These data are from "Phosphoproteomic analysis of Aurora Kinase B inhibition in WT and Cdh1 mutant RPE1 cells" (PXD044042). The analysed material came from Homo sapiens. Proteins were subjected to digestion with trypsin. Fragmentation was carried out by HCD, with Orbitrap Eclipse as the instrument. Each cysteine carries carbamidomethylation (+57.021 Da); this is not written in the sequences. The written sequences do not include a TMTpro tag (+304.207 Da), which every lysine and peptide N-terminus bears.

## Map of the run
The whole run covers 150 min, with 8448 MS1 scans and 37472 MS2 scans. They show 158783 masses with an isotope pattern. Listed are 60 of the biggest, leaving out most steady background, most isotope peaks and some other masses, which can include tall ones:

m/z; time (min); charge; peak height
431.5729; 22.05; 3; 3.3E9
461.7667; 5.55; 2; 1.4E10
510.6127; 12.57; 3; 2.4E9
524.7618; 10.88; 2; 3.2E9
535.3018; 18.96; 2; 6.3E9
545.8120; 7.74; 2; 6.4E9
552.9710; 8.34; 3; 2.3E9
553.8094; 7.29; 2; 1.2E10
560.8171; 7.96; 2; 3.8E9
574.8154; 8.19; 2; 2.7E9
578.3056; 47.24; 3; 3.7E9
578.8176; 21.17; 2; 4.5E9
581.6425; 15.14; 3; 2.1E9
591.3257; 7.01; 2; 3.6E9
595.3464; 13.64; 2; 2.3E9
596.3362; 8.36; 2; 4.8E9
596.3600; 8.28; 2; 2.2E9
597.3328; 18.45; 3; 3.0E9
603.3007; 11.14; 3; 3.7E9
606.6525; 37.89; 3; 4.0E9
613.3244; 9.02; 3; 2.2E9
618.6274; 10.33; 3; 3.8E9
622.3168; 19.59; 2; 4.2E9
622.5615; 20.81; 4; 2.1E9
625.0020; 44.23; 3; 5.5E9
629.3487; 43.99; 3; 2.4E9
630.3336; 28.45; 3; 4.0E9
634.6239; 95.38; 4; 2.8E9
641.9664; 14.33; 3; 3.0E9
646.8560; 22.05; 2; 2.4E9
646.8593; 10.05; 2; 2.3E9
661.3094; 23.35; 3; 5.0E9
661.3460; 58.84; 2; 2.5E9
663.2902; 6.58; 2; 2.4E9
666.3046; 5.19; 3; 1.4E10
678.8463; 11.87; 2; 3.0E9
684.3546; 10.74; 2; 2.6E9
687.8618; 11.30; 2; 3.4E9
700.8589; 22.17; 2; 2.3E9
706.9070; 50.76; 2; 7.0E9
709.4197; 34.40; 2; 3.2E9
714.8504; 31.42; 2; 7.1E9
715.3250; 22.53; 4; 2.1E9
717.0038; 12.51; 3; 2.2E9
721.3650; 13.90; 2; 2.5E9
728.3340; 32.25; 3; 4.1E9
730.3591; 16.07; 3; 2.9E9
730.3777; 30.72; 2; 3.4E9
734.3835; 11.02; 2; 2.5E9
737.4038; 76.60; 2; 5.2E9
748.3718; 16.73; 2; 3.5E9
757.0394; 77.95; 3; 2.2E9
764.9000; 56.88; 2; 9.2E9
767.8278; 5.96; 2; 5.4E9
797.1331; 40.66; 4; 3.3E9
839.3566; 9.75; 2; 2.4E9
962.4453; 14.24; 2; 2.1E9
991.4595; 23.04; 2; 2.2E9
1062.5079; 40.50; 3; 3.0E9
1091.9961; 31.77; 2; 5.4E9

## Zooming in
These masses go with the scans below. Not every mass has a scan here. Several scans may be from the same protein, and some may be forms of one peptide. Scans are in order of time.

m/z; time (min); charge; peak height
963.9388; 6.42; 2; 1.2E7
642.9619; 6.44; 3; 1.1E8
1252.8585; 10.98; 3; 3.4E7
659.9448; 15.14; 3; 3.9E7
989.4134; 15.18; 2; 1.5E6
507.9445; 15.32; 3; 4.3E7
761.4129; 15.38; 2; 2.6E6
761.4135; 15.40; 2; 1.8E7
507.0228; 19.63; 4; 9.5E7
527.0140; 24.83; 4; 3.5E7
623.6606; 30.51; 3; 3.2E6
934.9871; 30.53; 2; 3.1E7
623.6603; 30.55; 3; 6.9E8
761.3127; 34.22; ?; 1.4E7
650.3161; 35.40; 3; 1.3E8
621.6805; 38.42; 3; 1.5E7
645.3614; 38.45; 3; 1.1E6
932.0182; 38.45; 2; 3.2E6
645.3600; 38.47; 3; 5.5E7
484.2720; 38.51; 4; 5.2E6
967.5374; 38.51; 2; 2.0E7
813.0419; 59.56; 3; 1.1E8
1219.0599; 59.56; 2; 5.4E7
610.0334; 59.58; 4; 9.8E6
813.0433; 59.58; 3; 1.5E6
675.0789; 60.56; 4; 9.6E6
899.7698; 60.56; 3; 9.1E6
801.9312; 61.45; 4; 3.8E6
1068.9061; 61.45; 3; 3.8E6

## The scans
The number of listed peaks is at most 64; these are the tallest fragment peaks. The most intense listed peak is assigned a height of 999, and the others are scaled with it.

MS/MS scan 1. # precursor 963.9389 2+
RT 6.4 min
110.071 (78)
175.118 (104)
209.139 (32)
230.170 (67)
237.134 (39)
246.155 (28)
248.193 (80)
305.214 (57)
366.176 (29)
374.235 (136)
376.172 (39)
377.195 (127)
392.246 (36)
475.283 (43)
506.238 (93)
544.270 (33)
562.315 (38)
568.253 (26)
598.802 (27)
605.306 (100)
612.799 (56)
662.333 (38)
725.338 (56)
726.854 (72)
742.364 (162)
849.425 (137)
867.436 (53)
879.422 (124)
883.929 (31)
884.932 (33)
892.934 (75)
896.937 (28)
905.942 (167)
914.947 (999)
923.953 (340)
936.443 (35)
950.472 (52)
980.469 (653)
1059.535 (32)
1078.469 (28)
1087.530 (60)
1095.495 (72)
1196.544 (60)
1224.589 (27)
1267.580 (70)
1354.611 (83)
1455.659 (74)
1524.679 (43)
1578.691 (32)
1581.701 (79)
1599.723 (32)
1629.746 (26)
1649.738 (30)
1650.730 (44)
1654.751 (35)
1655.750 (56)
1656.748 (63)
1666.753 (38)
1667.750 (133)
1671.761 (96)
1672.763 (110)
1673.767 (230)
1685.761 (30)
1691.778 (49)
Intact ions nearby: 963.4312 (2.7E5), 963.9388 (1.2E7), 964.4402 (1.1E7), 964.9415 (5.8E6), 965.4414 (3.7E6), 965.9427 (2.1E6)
Explained peaks: 175.12 -> y1 | 246.16 -> y2 | 377.20 -> y3 | 506.24 -> y4 | 605.31 -> y5 | 742.36 -> y6 | 879.42 -> y7 | 980.47 -> y8 | 1095.50 -> y9 | 1196.54 -> y10 | 1267.58 -> y11 | 1354.61 -> y12 | 1455.66 -> y13 | 725.34 -> y6-NH3 | 1078.47 -> y9-NH3 | 475.28 -> b2-H3PO4 | 562.32 -> b3-H3PO4 | 849.43 -> b6-H3PO4 | 950.47 -> b7-H3PO4 | 1087.53 -> b8-H3PO4 | 544.27 -> b8-H3PO4(2+) | 1224.59 -> b9-H3PO4 | 612.80 -> b9-H3PO4(2+) | 662.33 -> b10-H3PO4(2+) | 726.85 -> b11-H3PO4(2+) | 914.95 -> precursor-H3PO4(2+) | 209.14 -> int HV-CO | 237.13 -> int HV | 366.18 -> int HVE | 376.17 -> int THH | 110.07 -> immonium H | 305.21 -> whole tag
Rank 1: S(+79.97)TSATDTHHVEMAR
Posterior probability: 0.90
Not ruled out: ST(+79.97)SATDTHHVEMAR (prob. 0.05)
The peaks do not settle the modification site.
From: Branched-chain alpha-ketoacid dehydrogenase kinase (BCKDK, O14874)

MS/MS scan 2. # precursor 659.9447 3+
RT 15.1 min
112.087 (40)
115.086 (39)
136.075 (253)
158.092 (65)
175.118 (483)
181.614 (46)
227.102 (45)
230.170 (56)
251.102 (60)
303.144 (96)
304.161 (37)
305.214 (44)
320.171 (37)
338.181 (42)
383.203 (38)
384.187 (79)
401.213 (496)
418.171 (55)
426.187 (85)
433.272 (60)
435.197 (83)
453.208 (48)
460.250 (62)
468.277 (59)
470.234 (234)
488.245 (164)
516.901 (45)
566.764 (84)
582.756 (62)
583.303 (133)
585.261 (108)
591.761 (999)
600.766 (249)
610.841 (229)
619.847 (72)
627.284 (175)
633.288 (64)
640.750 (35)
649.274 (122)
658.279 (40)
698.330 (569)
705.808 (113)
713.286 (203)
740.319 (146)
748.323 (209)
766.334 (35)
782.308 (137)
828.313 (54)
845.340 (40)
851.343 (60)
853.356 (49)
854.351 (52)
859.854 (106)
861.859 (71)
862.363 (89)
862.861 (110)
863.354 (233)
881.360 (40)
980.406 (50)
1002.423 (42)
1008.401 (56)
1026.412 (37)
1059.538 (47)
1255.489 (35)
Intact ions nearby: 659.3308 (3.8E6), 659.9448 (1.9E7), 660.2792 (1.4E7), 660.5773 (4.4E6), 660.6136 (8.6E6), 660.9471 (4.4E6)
Explained peaks: 175.12 -> y1 | 304.16 -> y2 | 401.21 -> y3 | 640.75 -> y9(2+) | 468.28 -> b1 | 583.30 -> b2 | 698.33 -> b3 | 566.76 -> b6(2+) | 705.81 -> b8(2+) | 158.09 -> y1-NH3 | 383.20 -> y3-H2O | 384.19 -> y3-NH3 | 470.23 -> y4-H3PO4 | 585.26 -> y5-H3PO4 | 748.32 -> y6-H3PO4 | 863.35 -> y7-H3PO4 | 591.76 -> y9-H3PO4(2+) | 649.27 -> y10-H3PO4(2+) | 740.32 -> b9-H3PO4(2+) | 627.28 -> precursor-H3PO4(3+) | 227.10 -> int PE | 320.17 -> int YR | 435.20 -> int DYR | 112.09 -> immonium R-NH3 | 136.08 -> immonium Y | 305.21 -> whole tag
Rank 1: YDDYRDYDS(+79.97)PER
Posterior probability: 0.99
Not ruled out: nothing close
From: RNA-binding protein 5 (RBM5, P52756)

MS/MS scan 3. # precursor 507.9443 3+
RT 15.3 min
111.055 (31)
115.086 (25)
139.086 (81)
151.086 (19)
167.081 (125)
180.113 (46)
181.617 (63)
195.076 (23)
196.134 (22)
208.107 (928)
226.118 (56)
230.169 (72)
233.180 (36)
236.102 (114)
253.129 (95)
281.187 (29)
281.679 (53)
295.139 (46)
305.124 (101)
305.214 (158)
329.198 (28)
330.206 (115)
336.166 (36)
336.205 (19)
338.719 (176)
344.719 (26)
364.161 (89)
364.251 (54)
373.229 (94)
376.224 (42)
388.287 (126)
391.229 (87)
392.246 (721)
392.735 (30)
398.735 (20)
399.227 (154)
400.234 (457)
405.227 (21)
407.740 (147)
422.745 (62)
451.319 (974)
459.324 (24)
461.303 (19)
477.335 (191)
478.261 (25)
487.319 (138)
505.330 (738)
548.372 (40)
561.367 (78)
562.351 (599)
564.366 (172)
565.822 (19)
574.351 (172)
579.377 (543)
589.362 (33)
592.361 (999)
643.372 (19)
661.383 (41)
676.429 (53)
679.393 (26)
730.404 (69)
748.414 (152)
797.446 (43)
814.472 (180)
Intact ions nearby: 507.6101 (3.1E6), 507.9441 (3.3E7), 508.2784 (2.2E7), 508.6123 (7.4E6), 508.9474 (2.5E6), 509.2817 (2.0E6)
Explained peaks: 451.32 -> y1 | 579.38 -> y2 | 676.43 -> y3 | 338.72 -> y3(2+) | 392.25 -> b1 | 505.33 -> b2 | 592.36 -> b3 | 679.39 -> b4 | 561.37 -> y2-H2O | 562.35 -> y2-NH3 | 281.68 -> y2-NH3(2+) | 330.21 -> y3-NH3(2+) | 373.23 -> y4-H3PO4(2+) | 487.32 -> b2-H2O | 574.35 -> b3-H2O | 661.38 -> b4-H2O | 748.41 -> b5-H3PO4 | 364.25 -> a1 | 477.34 -> a2 | 564.37 -> a3 | 226.12 -> int PQ | 305.21 -> whole tag
Rank 1: SISSS(+79.97)PQK
Posterior probability: 0.99
Not ruled out: nothing close
From: Ubiquitin-associated protein 2-like (UBAP2L, Q14157)

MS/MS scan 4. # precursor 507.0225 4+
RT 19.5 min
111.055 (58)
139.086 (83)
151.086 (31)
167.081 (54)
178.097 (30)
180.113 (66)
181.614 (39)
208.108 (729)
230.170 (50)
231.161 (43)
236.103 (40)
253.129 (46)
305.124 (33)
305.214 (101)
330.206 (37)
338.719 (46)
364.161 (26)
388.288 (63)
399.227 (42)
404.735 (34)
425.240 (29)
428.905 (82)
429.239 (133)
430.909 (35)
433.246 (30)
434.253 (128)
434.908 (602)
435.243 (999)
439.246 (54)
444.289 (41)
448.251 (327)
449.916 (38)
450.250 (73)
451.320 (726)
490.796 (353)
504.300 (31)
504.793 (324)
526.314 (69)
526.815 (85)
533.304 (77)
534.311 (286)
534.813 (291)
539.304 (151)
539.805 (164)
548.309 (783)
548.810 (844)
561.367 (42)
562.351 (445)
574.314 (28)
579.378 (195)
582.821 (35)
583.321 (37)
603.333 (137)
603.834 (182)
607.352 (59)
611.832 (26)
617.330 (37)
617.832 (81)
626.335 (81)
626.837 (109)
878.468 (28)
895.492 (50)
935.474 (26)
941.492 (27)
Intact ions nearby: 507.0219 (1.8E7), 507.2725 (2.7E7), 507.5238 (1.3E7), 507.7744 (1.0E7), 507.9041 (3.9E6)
Against scan 3, this peptide measures about 503.25 Da heavier. Shared peaks include scan 3's y1, y2 and y3(2+). Shifted by that mass: scan 3's b1 to 895.49 (b5 here).
Explained peaks: 451.32 -> y1 | 579.38 -> y2 | 338.72 -> y3(2+) | 231.16 -> b1(2+) | 404.74 -> b4(2+) | 895.49 -> b5 | 448.25 -> b5(2+) | 504.79 -> b6(2+) | 561.37 -> y2-H2O | 562.35 -> y2-NH3 | 330.21 -> y3-NH3(2+) | 603.83 -> y9-H3PO4(2+) | 607.35 -> b2-NH3 | 878.47 -> b5-NH3 | 439.25 -> b5-H2O(2+) | 539.30 -> b7-H3PO4(2+) | 582.82 -> b8-H3PO4(2+) | 626.34 -> b9-H3PO4(2+) | 305.21 -> whole tag | 539.81 -> b7-H3PO4(2+) iso1 | 583.32 -> b8-H3PO4(2+) iso1 | 626.84 -> b9-H3PO4(2+) iso1
Rank 1: RYPSSIS(+79.97)SSPQK
Posterior probability: 0.55
Not ruled out: RYPSSISSS(+79.97)PQK (prob. 0.20); RYPSSISS(+79.97)SPQK (prob. 0.20)
The peaks do not settle the modification site.
From: Ubiquitin-associated protein 2-like (UBAP2L, Q14157)

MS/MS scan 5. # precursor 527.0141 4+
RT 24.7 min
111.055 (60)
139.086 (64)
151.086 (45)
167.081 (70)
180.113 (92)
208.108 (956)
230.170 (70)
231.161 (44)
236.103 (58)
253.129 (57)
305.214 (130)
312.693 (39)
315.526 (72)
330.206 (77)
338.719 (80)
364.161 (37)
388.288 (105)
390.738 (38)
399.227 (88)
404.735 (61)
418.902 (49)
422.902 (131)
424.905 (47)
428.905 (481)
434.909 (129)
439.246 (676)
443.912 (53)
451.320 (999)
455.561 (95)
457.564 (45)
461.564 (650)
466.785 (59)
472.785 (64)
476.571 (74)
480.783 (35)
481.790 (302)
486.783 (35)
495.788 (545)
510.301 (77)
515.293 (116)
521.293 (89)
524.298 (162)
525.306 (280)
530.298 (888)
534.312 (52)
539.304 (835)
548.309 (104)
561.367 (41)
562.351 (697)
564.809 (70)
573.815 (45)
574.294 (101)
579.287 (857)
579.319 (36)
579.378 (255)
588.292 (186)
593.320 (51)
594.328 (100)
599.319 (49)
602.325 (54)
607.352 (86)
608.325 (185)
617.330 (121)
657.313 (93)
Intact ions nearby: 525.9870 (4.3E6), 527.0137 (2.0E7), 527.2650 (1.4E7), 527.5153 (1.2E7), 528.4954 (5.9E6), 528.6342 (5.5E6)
Relative to scan 3, the neutral mass is about 583.22 Da heavier. Recurring here: that scan's y1, y2 and y3(2+).
Explained peaks: 451.32 -> y1 | 579.38 -> y2 | 338.72 -> y3(2+) | 231.16 -> b1(2+) | 312.69 -> b2(2+) | 404.74 -> b4(2+) | 588.29 -> b7(2+) | 561.37 -> y2-H2O | 562.35 -> y2-NH3 | 330.21 -> y3-NH3(2+) | 607.35 -> b2-NH3 | 439.25 -> b5-H3PO4(2+) | 495.79 -> b6-H3PO4(2+) | 539.30 -> b7-H3PO4(2+) | 579.29 -> b7-H2O(2+) | 305.21 -> whole tag
Rank 1: RYPSS(+79.97)ISSS(+79.97)PQK
Posterior probability: 0.75
Not ruled out: RYPSS(+79.97)ISS(+79.97)SPQK (prob. 0.15)
The peaks do not settle the modification site.
From: Ubiquitin-associated protein 2-like (UBAP2L, Q14157)

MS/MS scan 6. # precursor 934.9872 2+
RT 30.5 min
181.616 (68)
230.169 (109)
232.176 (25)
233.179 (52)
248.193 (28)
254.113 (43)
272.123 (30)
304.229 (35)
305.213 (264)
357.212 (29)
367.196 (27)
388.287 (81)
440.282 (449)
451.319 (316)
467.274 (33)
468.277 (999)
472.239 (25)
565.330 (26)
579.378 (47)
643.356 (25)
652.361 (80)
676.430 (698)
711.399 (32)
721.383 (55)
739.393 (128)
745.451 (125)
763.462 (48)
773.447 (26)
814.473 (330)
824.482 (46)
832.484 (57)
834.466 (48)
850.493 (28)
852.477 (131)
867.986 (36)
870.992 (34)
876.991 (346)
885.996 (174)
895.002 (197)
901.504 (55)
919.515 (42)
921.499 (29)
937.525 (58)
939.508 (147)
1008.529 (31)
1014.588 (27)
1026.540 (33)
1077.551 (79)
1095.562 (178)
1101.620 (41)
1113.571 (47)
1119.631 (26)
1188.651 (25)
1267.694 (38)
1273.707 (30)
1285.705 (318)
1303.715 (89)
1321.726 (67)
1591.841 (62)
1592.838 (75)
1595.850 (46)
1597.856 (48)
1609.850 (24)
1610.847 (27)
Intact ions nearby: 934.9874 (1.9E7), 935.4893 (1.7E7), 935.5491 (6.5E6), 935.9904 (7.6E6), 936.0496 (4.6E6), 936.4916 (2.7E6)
Compared with scan 3, the neutral mass is about 347.15 Da heavier. Recurring here: that scan's y1, y2 and y3. Shifted by that mass: scan 3's b1 to 739.39 (b4 here), b2 to 852.48 (b5 here), b3 to 939.51 (b6 here), b4 to 1026.54 (b7 here).
Explained peaks: 451.32 -> y1 | 579.38 -> y2 | 676.43 -> y3 | 468.28 -> b1 | 565.33 -> b2 | 652.36 -> b3 | 739.39 -> b4 | 852.48 -> b5 | 939.51 -> b6 | 1026.54 -> b7 | 745.45 -> y4-H3PO4 | 832.48 -> y5-H3PO4 | 919.52 -> y6-H3PO4 | 1119.63 -> y8-H3PO4 | 1303.72 -> y10-H3PO4 | 721.38 -> b4-H2O | 834.47 -> b5-H2O | 921.50 -> b6-H2O | 1008.53 -> b7-H2O | 1095.56 -> b8-H3PO4 | 440.28 -> a1 | 711.40 -> a4 | 824.48 -> a5 | 886.00 -> precursor-H3PO4(2+) | 254.11 -> int PSS-H2O | 272.12 -> int PSS | 472.24 -> int PSSIS | 305.21 -> whole tag
Rank 1: YPSSISSS(+79.97)PQK
Posterior probability: 0.90
Not ruled out: YPSSISS(+79.97)SPQK (prob. 0.10)
The peaks do not settle the modification site.
From: Ubiquitin-associated protein 2-like (UBAP2L, Q14157)

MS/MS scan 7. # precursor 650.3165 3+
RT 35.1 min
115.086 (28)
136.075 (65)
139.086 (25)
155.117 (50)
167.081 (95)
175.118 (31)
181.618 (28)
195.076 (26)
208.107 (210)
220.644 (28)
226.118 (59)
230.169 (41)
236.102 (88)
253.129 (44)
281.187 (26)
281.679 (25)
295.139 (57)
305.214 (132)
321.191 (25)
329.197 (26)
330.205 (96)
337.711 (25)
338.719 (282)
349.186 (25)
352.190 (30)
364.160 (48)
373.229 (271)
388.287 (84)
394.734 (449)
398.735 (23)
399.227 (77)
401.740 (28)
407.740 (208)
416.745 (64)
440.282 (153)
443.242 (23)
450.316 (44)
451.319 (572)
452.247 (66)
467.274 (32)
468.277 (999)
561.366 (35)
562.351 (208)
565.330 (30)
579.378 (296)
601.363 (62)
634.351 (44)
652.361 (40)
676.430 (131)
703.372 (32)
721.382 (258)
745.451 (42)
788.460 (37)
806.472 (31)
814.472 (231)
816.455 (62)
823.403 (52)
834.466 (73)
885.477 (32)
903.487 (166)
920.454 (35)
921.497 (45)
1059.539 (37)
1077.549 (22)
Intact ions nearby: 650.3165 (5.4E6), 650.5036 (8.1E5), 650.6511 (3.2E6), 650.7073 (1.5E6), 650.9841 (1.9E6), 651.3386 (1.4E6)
Compared with scan 6, the neutral mass is about 79.97 Da heavier. Recurring here: that scan's b1, b2, b3, y1, y2 and y3.
Explained peaks: 451.32 -> y1 | 579.38 -> y2 | 676.43 -> y3 | 338.72 -> y3(2+) | 468.28 -> b1 | 565.33 -> b2 | 652.36 -> b3 | 561.37 -> y2-H2O | 562.35 -> y2-NH3 | 281.68 -> y2-NH3(2+) | 330.21 -> y3-NH3(2+) | 745.45 -> y4-H3PO4 | 373.23 -> y4-H3PO4(2+) | 416.75 -> y5-H3PO4(2+) | 634.35 -> b3-H2O | 721.38 -> b4-H3PO4 | 834.47 -> b5-H3PO4 | 921.50 -> b6-H3PO4 | 440.28 -> a1 | 226.12 -> int PQ | 136.08 -> immonium Y | 305.21 -> whole tag
Rank 1: YPSS(+79.97)ISSS(+79.97)PQK
Posterior probability: 0.75
Not ruled out: YPSSIS(+79.97)SS(+79.97)PQK (prob. 0.15); YPS(+79.97)SISSS(+79.97)PQK (prob. 0.05)
The peaks do not settle the modification site.
From: Ubiquitin-associated protein 2-like (UBAP2L, Q14157)

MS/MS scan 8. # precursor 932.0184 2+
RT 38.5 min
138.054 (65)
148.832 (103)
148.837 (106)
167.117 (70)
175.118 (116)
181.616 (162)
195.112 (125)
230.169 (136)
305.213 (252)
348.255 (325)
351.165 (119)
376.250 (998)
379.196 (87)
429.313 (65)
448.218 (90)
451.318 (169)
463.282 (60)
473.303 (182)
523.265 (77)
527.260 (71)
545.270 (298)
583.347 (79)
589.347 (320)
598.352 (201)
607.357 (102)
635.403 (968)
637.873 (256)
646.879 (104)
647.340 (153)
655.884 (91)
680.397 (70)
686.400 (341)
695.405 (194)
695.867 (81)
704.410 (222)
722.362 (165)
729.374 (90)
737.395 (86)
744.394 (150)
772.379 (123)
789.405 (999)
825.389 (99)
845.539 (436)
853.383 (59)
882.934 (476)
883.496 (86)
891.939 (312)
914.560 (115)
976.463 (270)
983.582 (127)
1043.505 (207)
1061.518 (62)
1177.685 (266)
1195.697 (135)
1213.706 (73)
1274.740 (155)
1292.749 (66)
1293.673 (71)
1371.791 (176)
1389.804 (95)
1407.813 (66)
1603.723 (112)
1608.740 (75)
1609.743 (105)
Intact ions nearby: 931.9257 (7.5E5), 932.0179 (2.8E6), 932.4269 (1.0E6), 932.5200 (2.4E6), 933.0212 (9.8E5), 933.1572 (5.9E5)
Explained peaks: 451.32 -> y1 | 635.40 -> y3 | 845.54 -> y5 | 1293.67 -> y9 | 647.34 -> y9(2+) | 695.87 -> y10(2+) | 744.39 -> y11(2+) | 376.25 -> b1 | 473.30 -> b2 | 914.56 -> y6-H3PO4 | 1195.70 -> y9-H3PO4 | 598.35 -> y9-H3PO4(2+) | 1292.75 -> y10-H3PO4 | 646.88 -> y10-H3PO4(2+) | 1389.80 -> y11-H3PO4 | 695.41 -> y11-H3PO4(2+) | 348.26 -> a1 | 379.20 -> int PPPS | 305.21 -> whole tag
Rank 1: APPPPSS(+79.97)PLPSK
Posterior probability: 0.95
Not ruled out: APPPPS(+79.97)SPLPSK (prob. 0.05)
The peaks do not settle the modification site.
From: Ubiquitin-associated protein 2-like (UBAP2L, Q14157)

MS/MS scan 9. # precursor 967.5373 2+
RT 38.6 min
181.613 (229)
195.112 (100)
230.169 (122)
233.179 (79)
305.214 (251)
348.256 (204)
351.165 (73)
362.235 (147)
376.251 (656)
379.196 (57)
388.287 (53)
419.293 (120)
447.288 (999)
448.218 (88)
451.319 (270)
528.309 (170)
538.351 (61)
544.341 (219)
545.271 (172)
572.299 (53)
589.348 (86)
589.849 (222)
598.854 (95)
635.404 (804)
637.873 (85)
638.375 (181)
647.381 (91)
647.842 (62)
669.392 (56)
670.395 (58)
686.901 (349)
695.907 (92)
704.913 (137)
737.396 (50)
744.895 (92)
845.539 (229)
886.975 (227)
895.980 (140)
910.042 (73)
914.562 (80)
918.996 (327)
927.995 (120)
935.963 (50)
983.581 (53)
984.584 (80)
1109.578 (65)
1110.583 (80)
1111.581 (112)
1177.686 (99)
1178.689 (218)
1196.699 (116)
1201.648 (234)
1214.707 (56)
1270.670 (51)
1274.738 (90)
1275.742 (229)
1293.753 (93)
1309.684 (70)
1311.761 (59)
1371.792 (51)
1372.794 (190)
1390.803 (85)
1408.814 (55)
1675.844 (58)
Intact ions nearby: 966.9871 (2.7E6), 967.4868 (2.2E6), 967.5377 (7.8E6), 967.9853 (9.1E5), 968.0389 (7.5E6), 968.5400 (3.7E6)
Compared with scan 8, this peptide measures about 71.04 Da heavier. Recurring here: that scan's b1, y1, y3 and y5. Shifted by that mass: that scan's b2 to 544.34 (b3 here).
Explained peaks: 451.32 -> y1 | 538.35 -> y2 | 635.40 -> y3 | 845.54 -> y5 | 376.25 -> b1 | 447.29 -> b2 | 544.34 -> b3 | 914.56 -> y6-H3PO4 | 348.26 -> a1 | 419.29 -> a2 | 379.20 -> int PPPS | 305.21 -> whole tag
Rank 1: AAPPPPSS(+79.97)PLPSK
Posterior probability: 0.95
Not ruled out: AAPPPPS(+79.97)SPLPSK (prob. 0.05)
The peaks do not settle the modification site.
From: Ubiquitin-associated protein 2-like (UBAP2L, Q14157)

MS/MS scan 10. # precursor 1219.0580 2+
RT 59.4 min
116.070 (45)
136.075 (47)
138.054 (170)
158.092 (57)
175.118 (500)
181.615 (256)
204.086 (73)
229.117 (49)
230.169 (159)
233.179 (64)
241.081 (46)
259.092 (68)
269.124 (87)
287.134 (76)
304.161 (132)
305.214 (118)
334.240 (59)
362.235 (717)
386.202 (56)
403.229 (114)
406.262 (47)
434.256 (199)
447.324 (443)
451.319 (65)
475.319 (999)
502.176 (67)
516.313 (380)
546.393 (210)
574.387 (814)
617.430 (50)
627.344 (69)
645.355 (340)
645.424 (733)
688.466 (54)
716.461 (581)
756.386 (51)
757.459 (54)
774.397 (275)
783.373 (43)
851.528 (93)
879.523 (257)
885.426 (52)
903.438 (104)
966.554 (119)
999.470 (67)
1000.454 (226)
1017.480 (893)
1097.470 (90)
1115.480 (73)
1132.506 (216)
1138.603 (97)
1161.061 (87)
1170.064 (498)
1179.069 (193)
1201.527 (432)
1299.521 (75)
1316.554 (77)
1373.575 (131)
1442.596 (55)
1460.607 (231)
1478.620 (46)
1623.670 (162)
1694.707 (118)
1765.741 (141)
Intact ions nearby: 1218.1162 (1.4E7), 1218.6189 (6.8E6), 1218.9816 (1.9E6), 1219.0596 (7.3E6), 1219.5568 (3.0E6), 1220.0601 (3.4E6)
Explained peaks: 175.12 -> y1 | 304.16 -> y2 | 403.23 -> y3 | 516.31 -> y4 | 645.36 -> y5 | 774.40 -> y6 | 903.44 -> y7 | 1017.48 -> y8 | 1132.51 -> y9 | 362.24 -> b1 | 475.32 -> b2 | 574.39 -> b3 | 645.42 -> b4 | 716.46 -> b5 | 879.52 -> b6 | 966.55 -> b7 | 1138.60 -> b9 | 158.09 -> y1-NH3 | 287.13 -> y2-NH3 | 386.20 -> y3-NH3 | 627.34 -> y5-H2O | 756.39 -> y6-H2O | 885.43 -> y7-H2O | 999.47 -> y8-H2O | 1000.45 -> y8-NH3 | 1115.48 -> y9-NH3 | 1201.53 -> y10-H3PO4 | 1316.55 -> y11-H3PO4 | 1373.58 -> y12-H3PO4 | 1460.61 -> y13-H3PO4 | 1623.67 -> y14-H3PO4 | 1694.71 -> y15-H3PO4 | 1765.74 -> y16-H3PO4 | 334.24 -> a1 | 447.32 -> a2 | 546.39 -> a3 | 617.43 -> a4 | 688.47 -> a5 | 851.53 -> a6 | 1170.06 -> precursor-H3PO4(2+) | 229.12 -> int VE | 241.08 -> int EE-H2O | 259.09 -> int EE | 502.18 -> int NEEE | 136.08 -> immonium Y | 305.21 -> whole tag
Rank 1: GLVAAYSGDS(+79.97)DNEEELVER
Posterior probability: 0.99
Not ruled out: nothing close
From: RNA-binding protein 5 (RBM5, P52756)

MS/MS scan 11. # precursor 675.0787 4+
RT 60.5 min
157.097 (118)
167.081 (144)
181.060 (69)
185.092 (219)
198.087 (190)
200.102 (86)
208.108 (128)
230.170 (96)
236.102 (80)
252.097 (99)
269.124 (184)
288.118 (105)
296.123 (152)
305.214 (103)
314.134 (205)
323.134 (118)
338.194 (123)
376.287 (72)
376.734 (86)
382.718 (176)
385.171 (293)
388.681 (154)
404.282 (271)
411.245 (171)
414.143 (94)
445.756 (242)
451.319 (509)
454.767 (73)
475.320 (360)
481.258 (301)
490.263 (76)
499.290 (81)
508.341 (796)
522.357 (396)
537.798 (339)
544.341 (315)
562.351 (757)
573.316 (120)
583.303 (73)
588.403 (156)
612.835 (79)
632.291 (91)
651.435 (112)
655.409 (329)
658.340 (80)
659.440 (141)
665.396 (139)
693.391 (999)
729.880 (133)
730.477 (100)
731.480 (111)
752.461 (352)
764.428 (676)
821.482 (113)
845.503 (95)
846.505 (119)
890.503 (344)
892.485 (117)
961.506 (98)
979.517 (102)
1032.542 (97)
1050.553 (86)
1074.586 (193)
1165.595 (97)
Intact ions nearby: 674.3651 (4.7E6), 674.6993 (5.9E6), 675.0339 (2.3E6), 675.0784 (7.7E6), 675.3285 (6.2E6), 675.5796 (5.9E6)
Explained peaks: 451.32 -> y1 | 508.34 -> y2 | 655.41 -> y3 | 752.46 -> y4 | 376.73 -> y4(2+) | 632.29 -> y8(2+) | 404.28 -> b1 | 475.32 -> b2 | 562.35 -> b3 | 693.39 -> b4 | 764.43 -> b5 | 892.49 -> b6 | 979.52 -> b7 | 1050.55 -> b8 | 821.48 -> y5-H3PO4 | 411.25 -> y5-H3PO4(2+) | 1165.60 -> y8-H3PO4 | 583.30 -> y8-H3PO4(2+) | 544.34 -> b3-H2O | 961.51 -> b7-H2O | 1032.54 -> b8-H2O | 376.29 -> a1 | 665.40 -> a4 | 157.10 -> int PS-CO | 167.08 -> int PS-H2O | 185.09 -> int PS | 200.10 -> int AQ | 288.12 -> int SEA | 296.12 -> int PSE-H2O | 314.13 -> int PSE | 385.17 -> int APSE | 305.21 -> whole tag
Rank 1: VASMAQSAPSEAPSCS(+79.97)PFGK
Posterior probability: 0.98
Not ruled out: nothing close
From: 55 kDa erythrocyte membrane protein (MPP1, Q00013)

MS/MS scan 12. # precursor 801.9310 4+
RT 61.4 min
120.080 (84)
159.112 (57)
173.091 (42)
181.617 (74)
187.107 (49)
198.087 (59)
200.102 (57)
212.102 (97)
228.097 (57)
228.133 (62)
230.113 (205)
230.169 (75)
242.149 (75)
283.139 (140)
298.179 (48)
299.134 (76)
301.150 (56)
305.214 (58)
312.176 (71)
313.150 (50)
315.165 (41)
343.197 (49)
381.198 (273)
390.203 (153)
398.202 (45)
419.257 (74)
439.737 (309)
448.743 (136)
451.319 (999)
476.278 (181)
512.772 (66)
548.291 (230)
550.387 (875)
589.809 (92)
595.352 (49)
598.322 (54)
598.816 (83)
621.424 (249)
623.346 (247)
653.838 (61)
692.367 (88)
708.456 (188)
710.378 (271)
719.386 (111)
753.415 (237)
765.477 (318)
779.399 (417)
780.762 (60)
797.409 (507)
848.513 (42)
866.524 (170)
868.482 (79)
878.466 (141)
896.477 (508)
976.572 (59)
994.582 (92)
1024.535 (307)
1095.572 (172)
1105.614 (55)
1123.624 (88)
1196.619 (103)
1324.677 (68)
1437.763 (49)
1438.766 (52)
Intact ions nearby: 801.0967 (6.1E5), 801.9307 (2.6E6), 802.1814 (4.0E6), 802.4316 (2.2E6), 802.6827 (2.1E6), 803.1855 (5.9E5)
Explained peaks: 451.32 -> y1 | 550.39 -> y2 | 621.42 -> y3 | 708.46 -> y4 | 765.48 -> y5 | 866.52 -> y6 | 994.58 -> y8 | 1123.62 -> y9 | 419.26 -> b1 | 476.28 -> b2 | 623.35 -> b3 | 710.38 -> b4 | 797.41 -> b5 | 896.48 -> b6 | 1024.54 -> b7 | 1095.57 -> b8 | 1196.62 -> b9 | 1324.68 -> b10 | 1437.76 -> b11 | 848.51 -> y6-H2O | 976.57 -> y8-H2O | 1105.61 -> y9-H2O | 692.37 -> b4-H2O | 779.40 -> b5-H2O | 878.47 -> b6-H2O | 595.35 -> a3 | 868.48 -> a6 | 159.11 -> int SV-CO | 173.09 -> int AT | 187.11 -> int SV | 200.10 -> int QA | 212.10 -> int TQ-H2O | 228.13 -> int VQ | 230.11 -> int TQ | 242.15 -> int QL | 283.14 -> int QAT-H2O | 301.15 -> int QAT | 315.17 -> int SVQ | 343.20 -> int TQL | 120.08 -> immonium F | 305.21 -> whole tag | 1438.77 -> b11 iso1
Rank 1: NGFSSVQATQLQTTQSVEGATGSAVK
Posterior probability: 0.98
Not ruled out: nothing close
From: Ubiquitin-associated protein 2-like (UBAP2L, Q14157)

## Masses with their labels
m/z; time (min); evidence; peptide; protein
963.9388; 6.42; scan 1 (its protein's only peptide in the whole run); S(+79.97)TSATDTHHVEMAR (site uncertain); BCKDK (rests on one peptide)
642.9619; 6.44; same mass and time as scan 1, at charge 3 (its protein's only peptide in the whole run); S(+79.97)TSATDTHHVEMAR (site uncertain); BCKDK (rests on one peptide)
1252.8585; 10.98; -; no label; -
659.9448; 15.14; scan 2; YDDYRDYDS(+79.97)PER; RBM5
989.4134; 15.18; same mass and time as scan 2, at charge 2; YDDYRDYDS(+79.97)PER; RBM5
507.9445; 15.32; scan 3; SISSS(+79.97)PQK; UBAP2L
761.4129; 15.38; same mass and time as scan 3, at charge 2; SISSS(+79.97)PQK; UBAP2L
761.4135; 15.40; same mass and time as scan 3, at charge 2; SISSS(+79.97)PQK; UBAP2L
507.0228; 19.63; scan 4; RYPSSIS(+79.97)SSPQK (site uncertain); UBAP2L
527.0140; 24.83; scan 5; RYPSS(+79.97)ISSS(+79.97)PQK (site uncertain); UBAP2L
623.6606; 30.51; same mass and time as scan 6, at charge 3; YPSSISSS(+79.97)PQK (site uncertain); UBAP2L
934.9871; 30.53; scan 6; YPSSISSS(+79.97)PQK (site uncertain); UBAP2L
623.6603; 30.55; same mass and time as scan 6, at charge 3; YPSSISSS(+79.97)PQK (site uncertain); UBAP2L
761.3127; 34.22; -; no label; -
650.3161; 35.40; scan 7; YPSS(+79.97)ISSS(+79.97)PQK (site uncertain); UBAP2L
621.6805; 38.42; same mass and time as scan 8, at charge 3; APPPPSS(+79.97)PLPSK (site uncertain); UBAP2L
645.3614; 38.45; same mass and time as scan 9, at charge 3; AAPPPPSS(+79.97)PLPSK (site uncertain); UBAP2L
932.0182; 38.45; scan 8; APPPPSS(+79.97)PLPSK (site uncertain); UBAP2L
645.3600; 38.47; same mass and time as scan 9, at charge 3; AAPPPPSS(+79.97)PLPSK (site uncertain); UBAP2L
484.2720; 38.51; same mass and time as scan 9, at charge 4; AAPPPPSS(+79.97)PLPSK (site uncertain); UBAP2L
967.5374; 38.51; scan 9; AAPPPPSS(+79.97)PLPSK (site uncertain); UBAP2L
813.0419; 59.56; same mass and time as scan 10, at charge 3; GLVAAYSGDS(+79.97)DNEEELVER; RBM5
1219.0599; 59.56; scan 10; GLVAAYSGDS(+79.97)DNEEELVER; RBM5
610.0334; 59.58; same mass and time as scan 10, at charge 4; GLVAAYSGDS(+79.97)DNEEELVER; RBM5
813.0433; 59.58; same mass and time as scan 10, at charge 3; GLVAAYSGDS(+79.97)DNEEELVER; RBM5
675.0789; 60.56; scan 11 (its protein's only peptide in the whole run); VASMAQSAPSEAPSCS(+79.97)PFGK; MPP1 (rests on one peptide)
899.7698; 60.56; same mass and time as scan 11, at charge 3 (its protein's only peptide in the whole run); VASMAQSAPSEAPSCS(+79.97)PFGK; MPP1 (rests on one peptide)
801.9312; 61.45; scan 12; NGFSSVQATQLQTTQSVEGATGSAVK; UBAP2L
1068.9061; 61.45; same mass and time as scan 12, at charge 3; NGFSSVQATQLQTTQSVEGATGSAVK; UBAP2L

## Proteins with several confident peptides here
- Scans 2 and 10: 2 peptides of RNA-binding protein 5 (RBM5, P52756). These scans cover residues 51-62 and 615-633 of its 815 residues.
- Scans 3, 4, 5, 6, 7, 8, 9 and 12: 6 peptides of Ubiquitin-associated protein 2-like (UBAP2L, Q14157). These scans cover residues 447-459, 601-612 and 619-644 of its 1087 residues.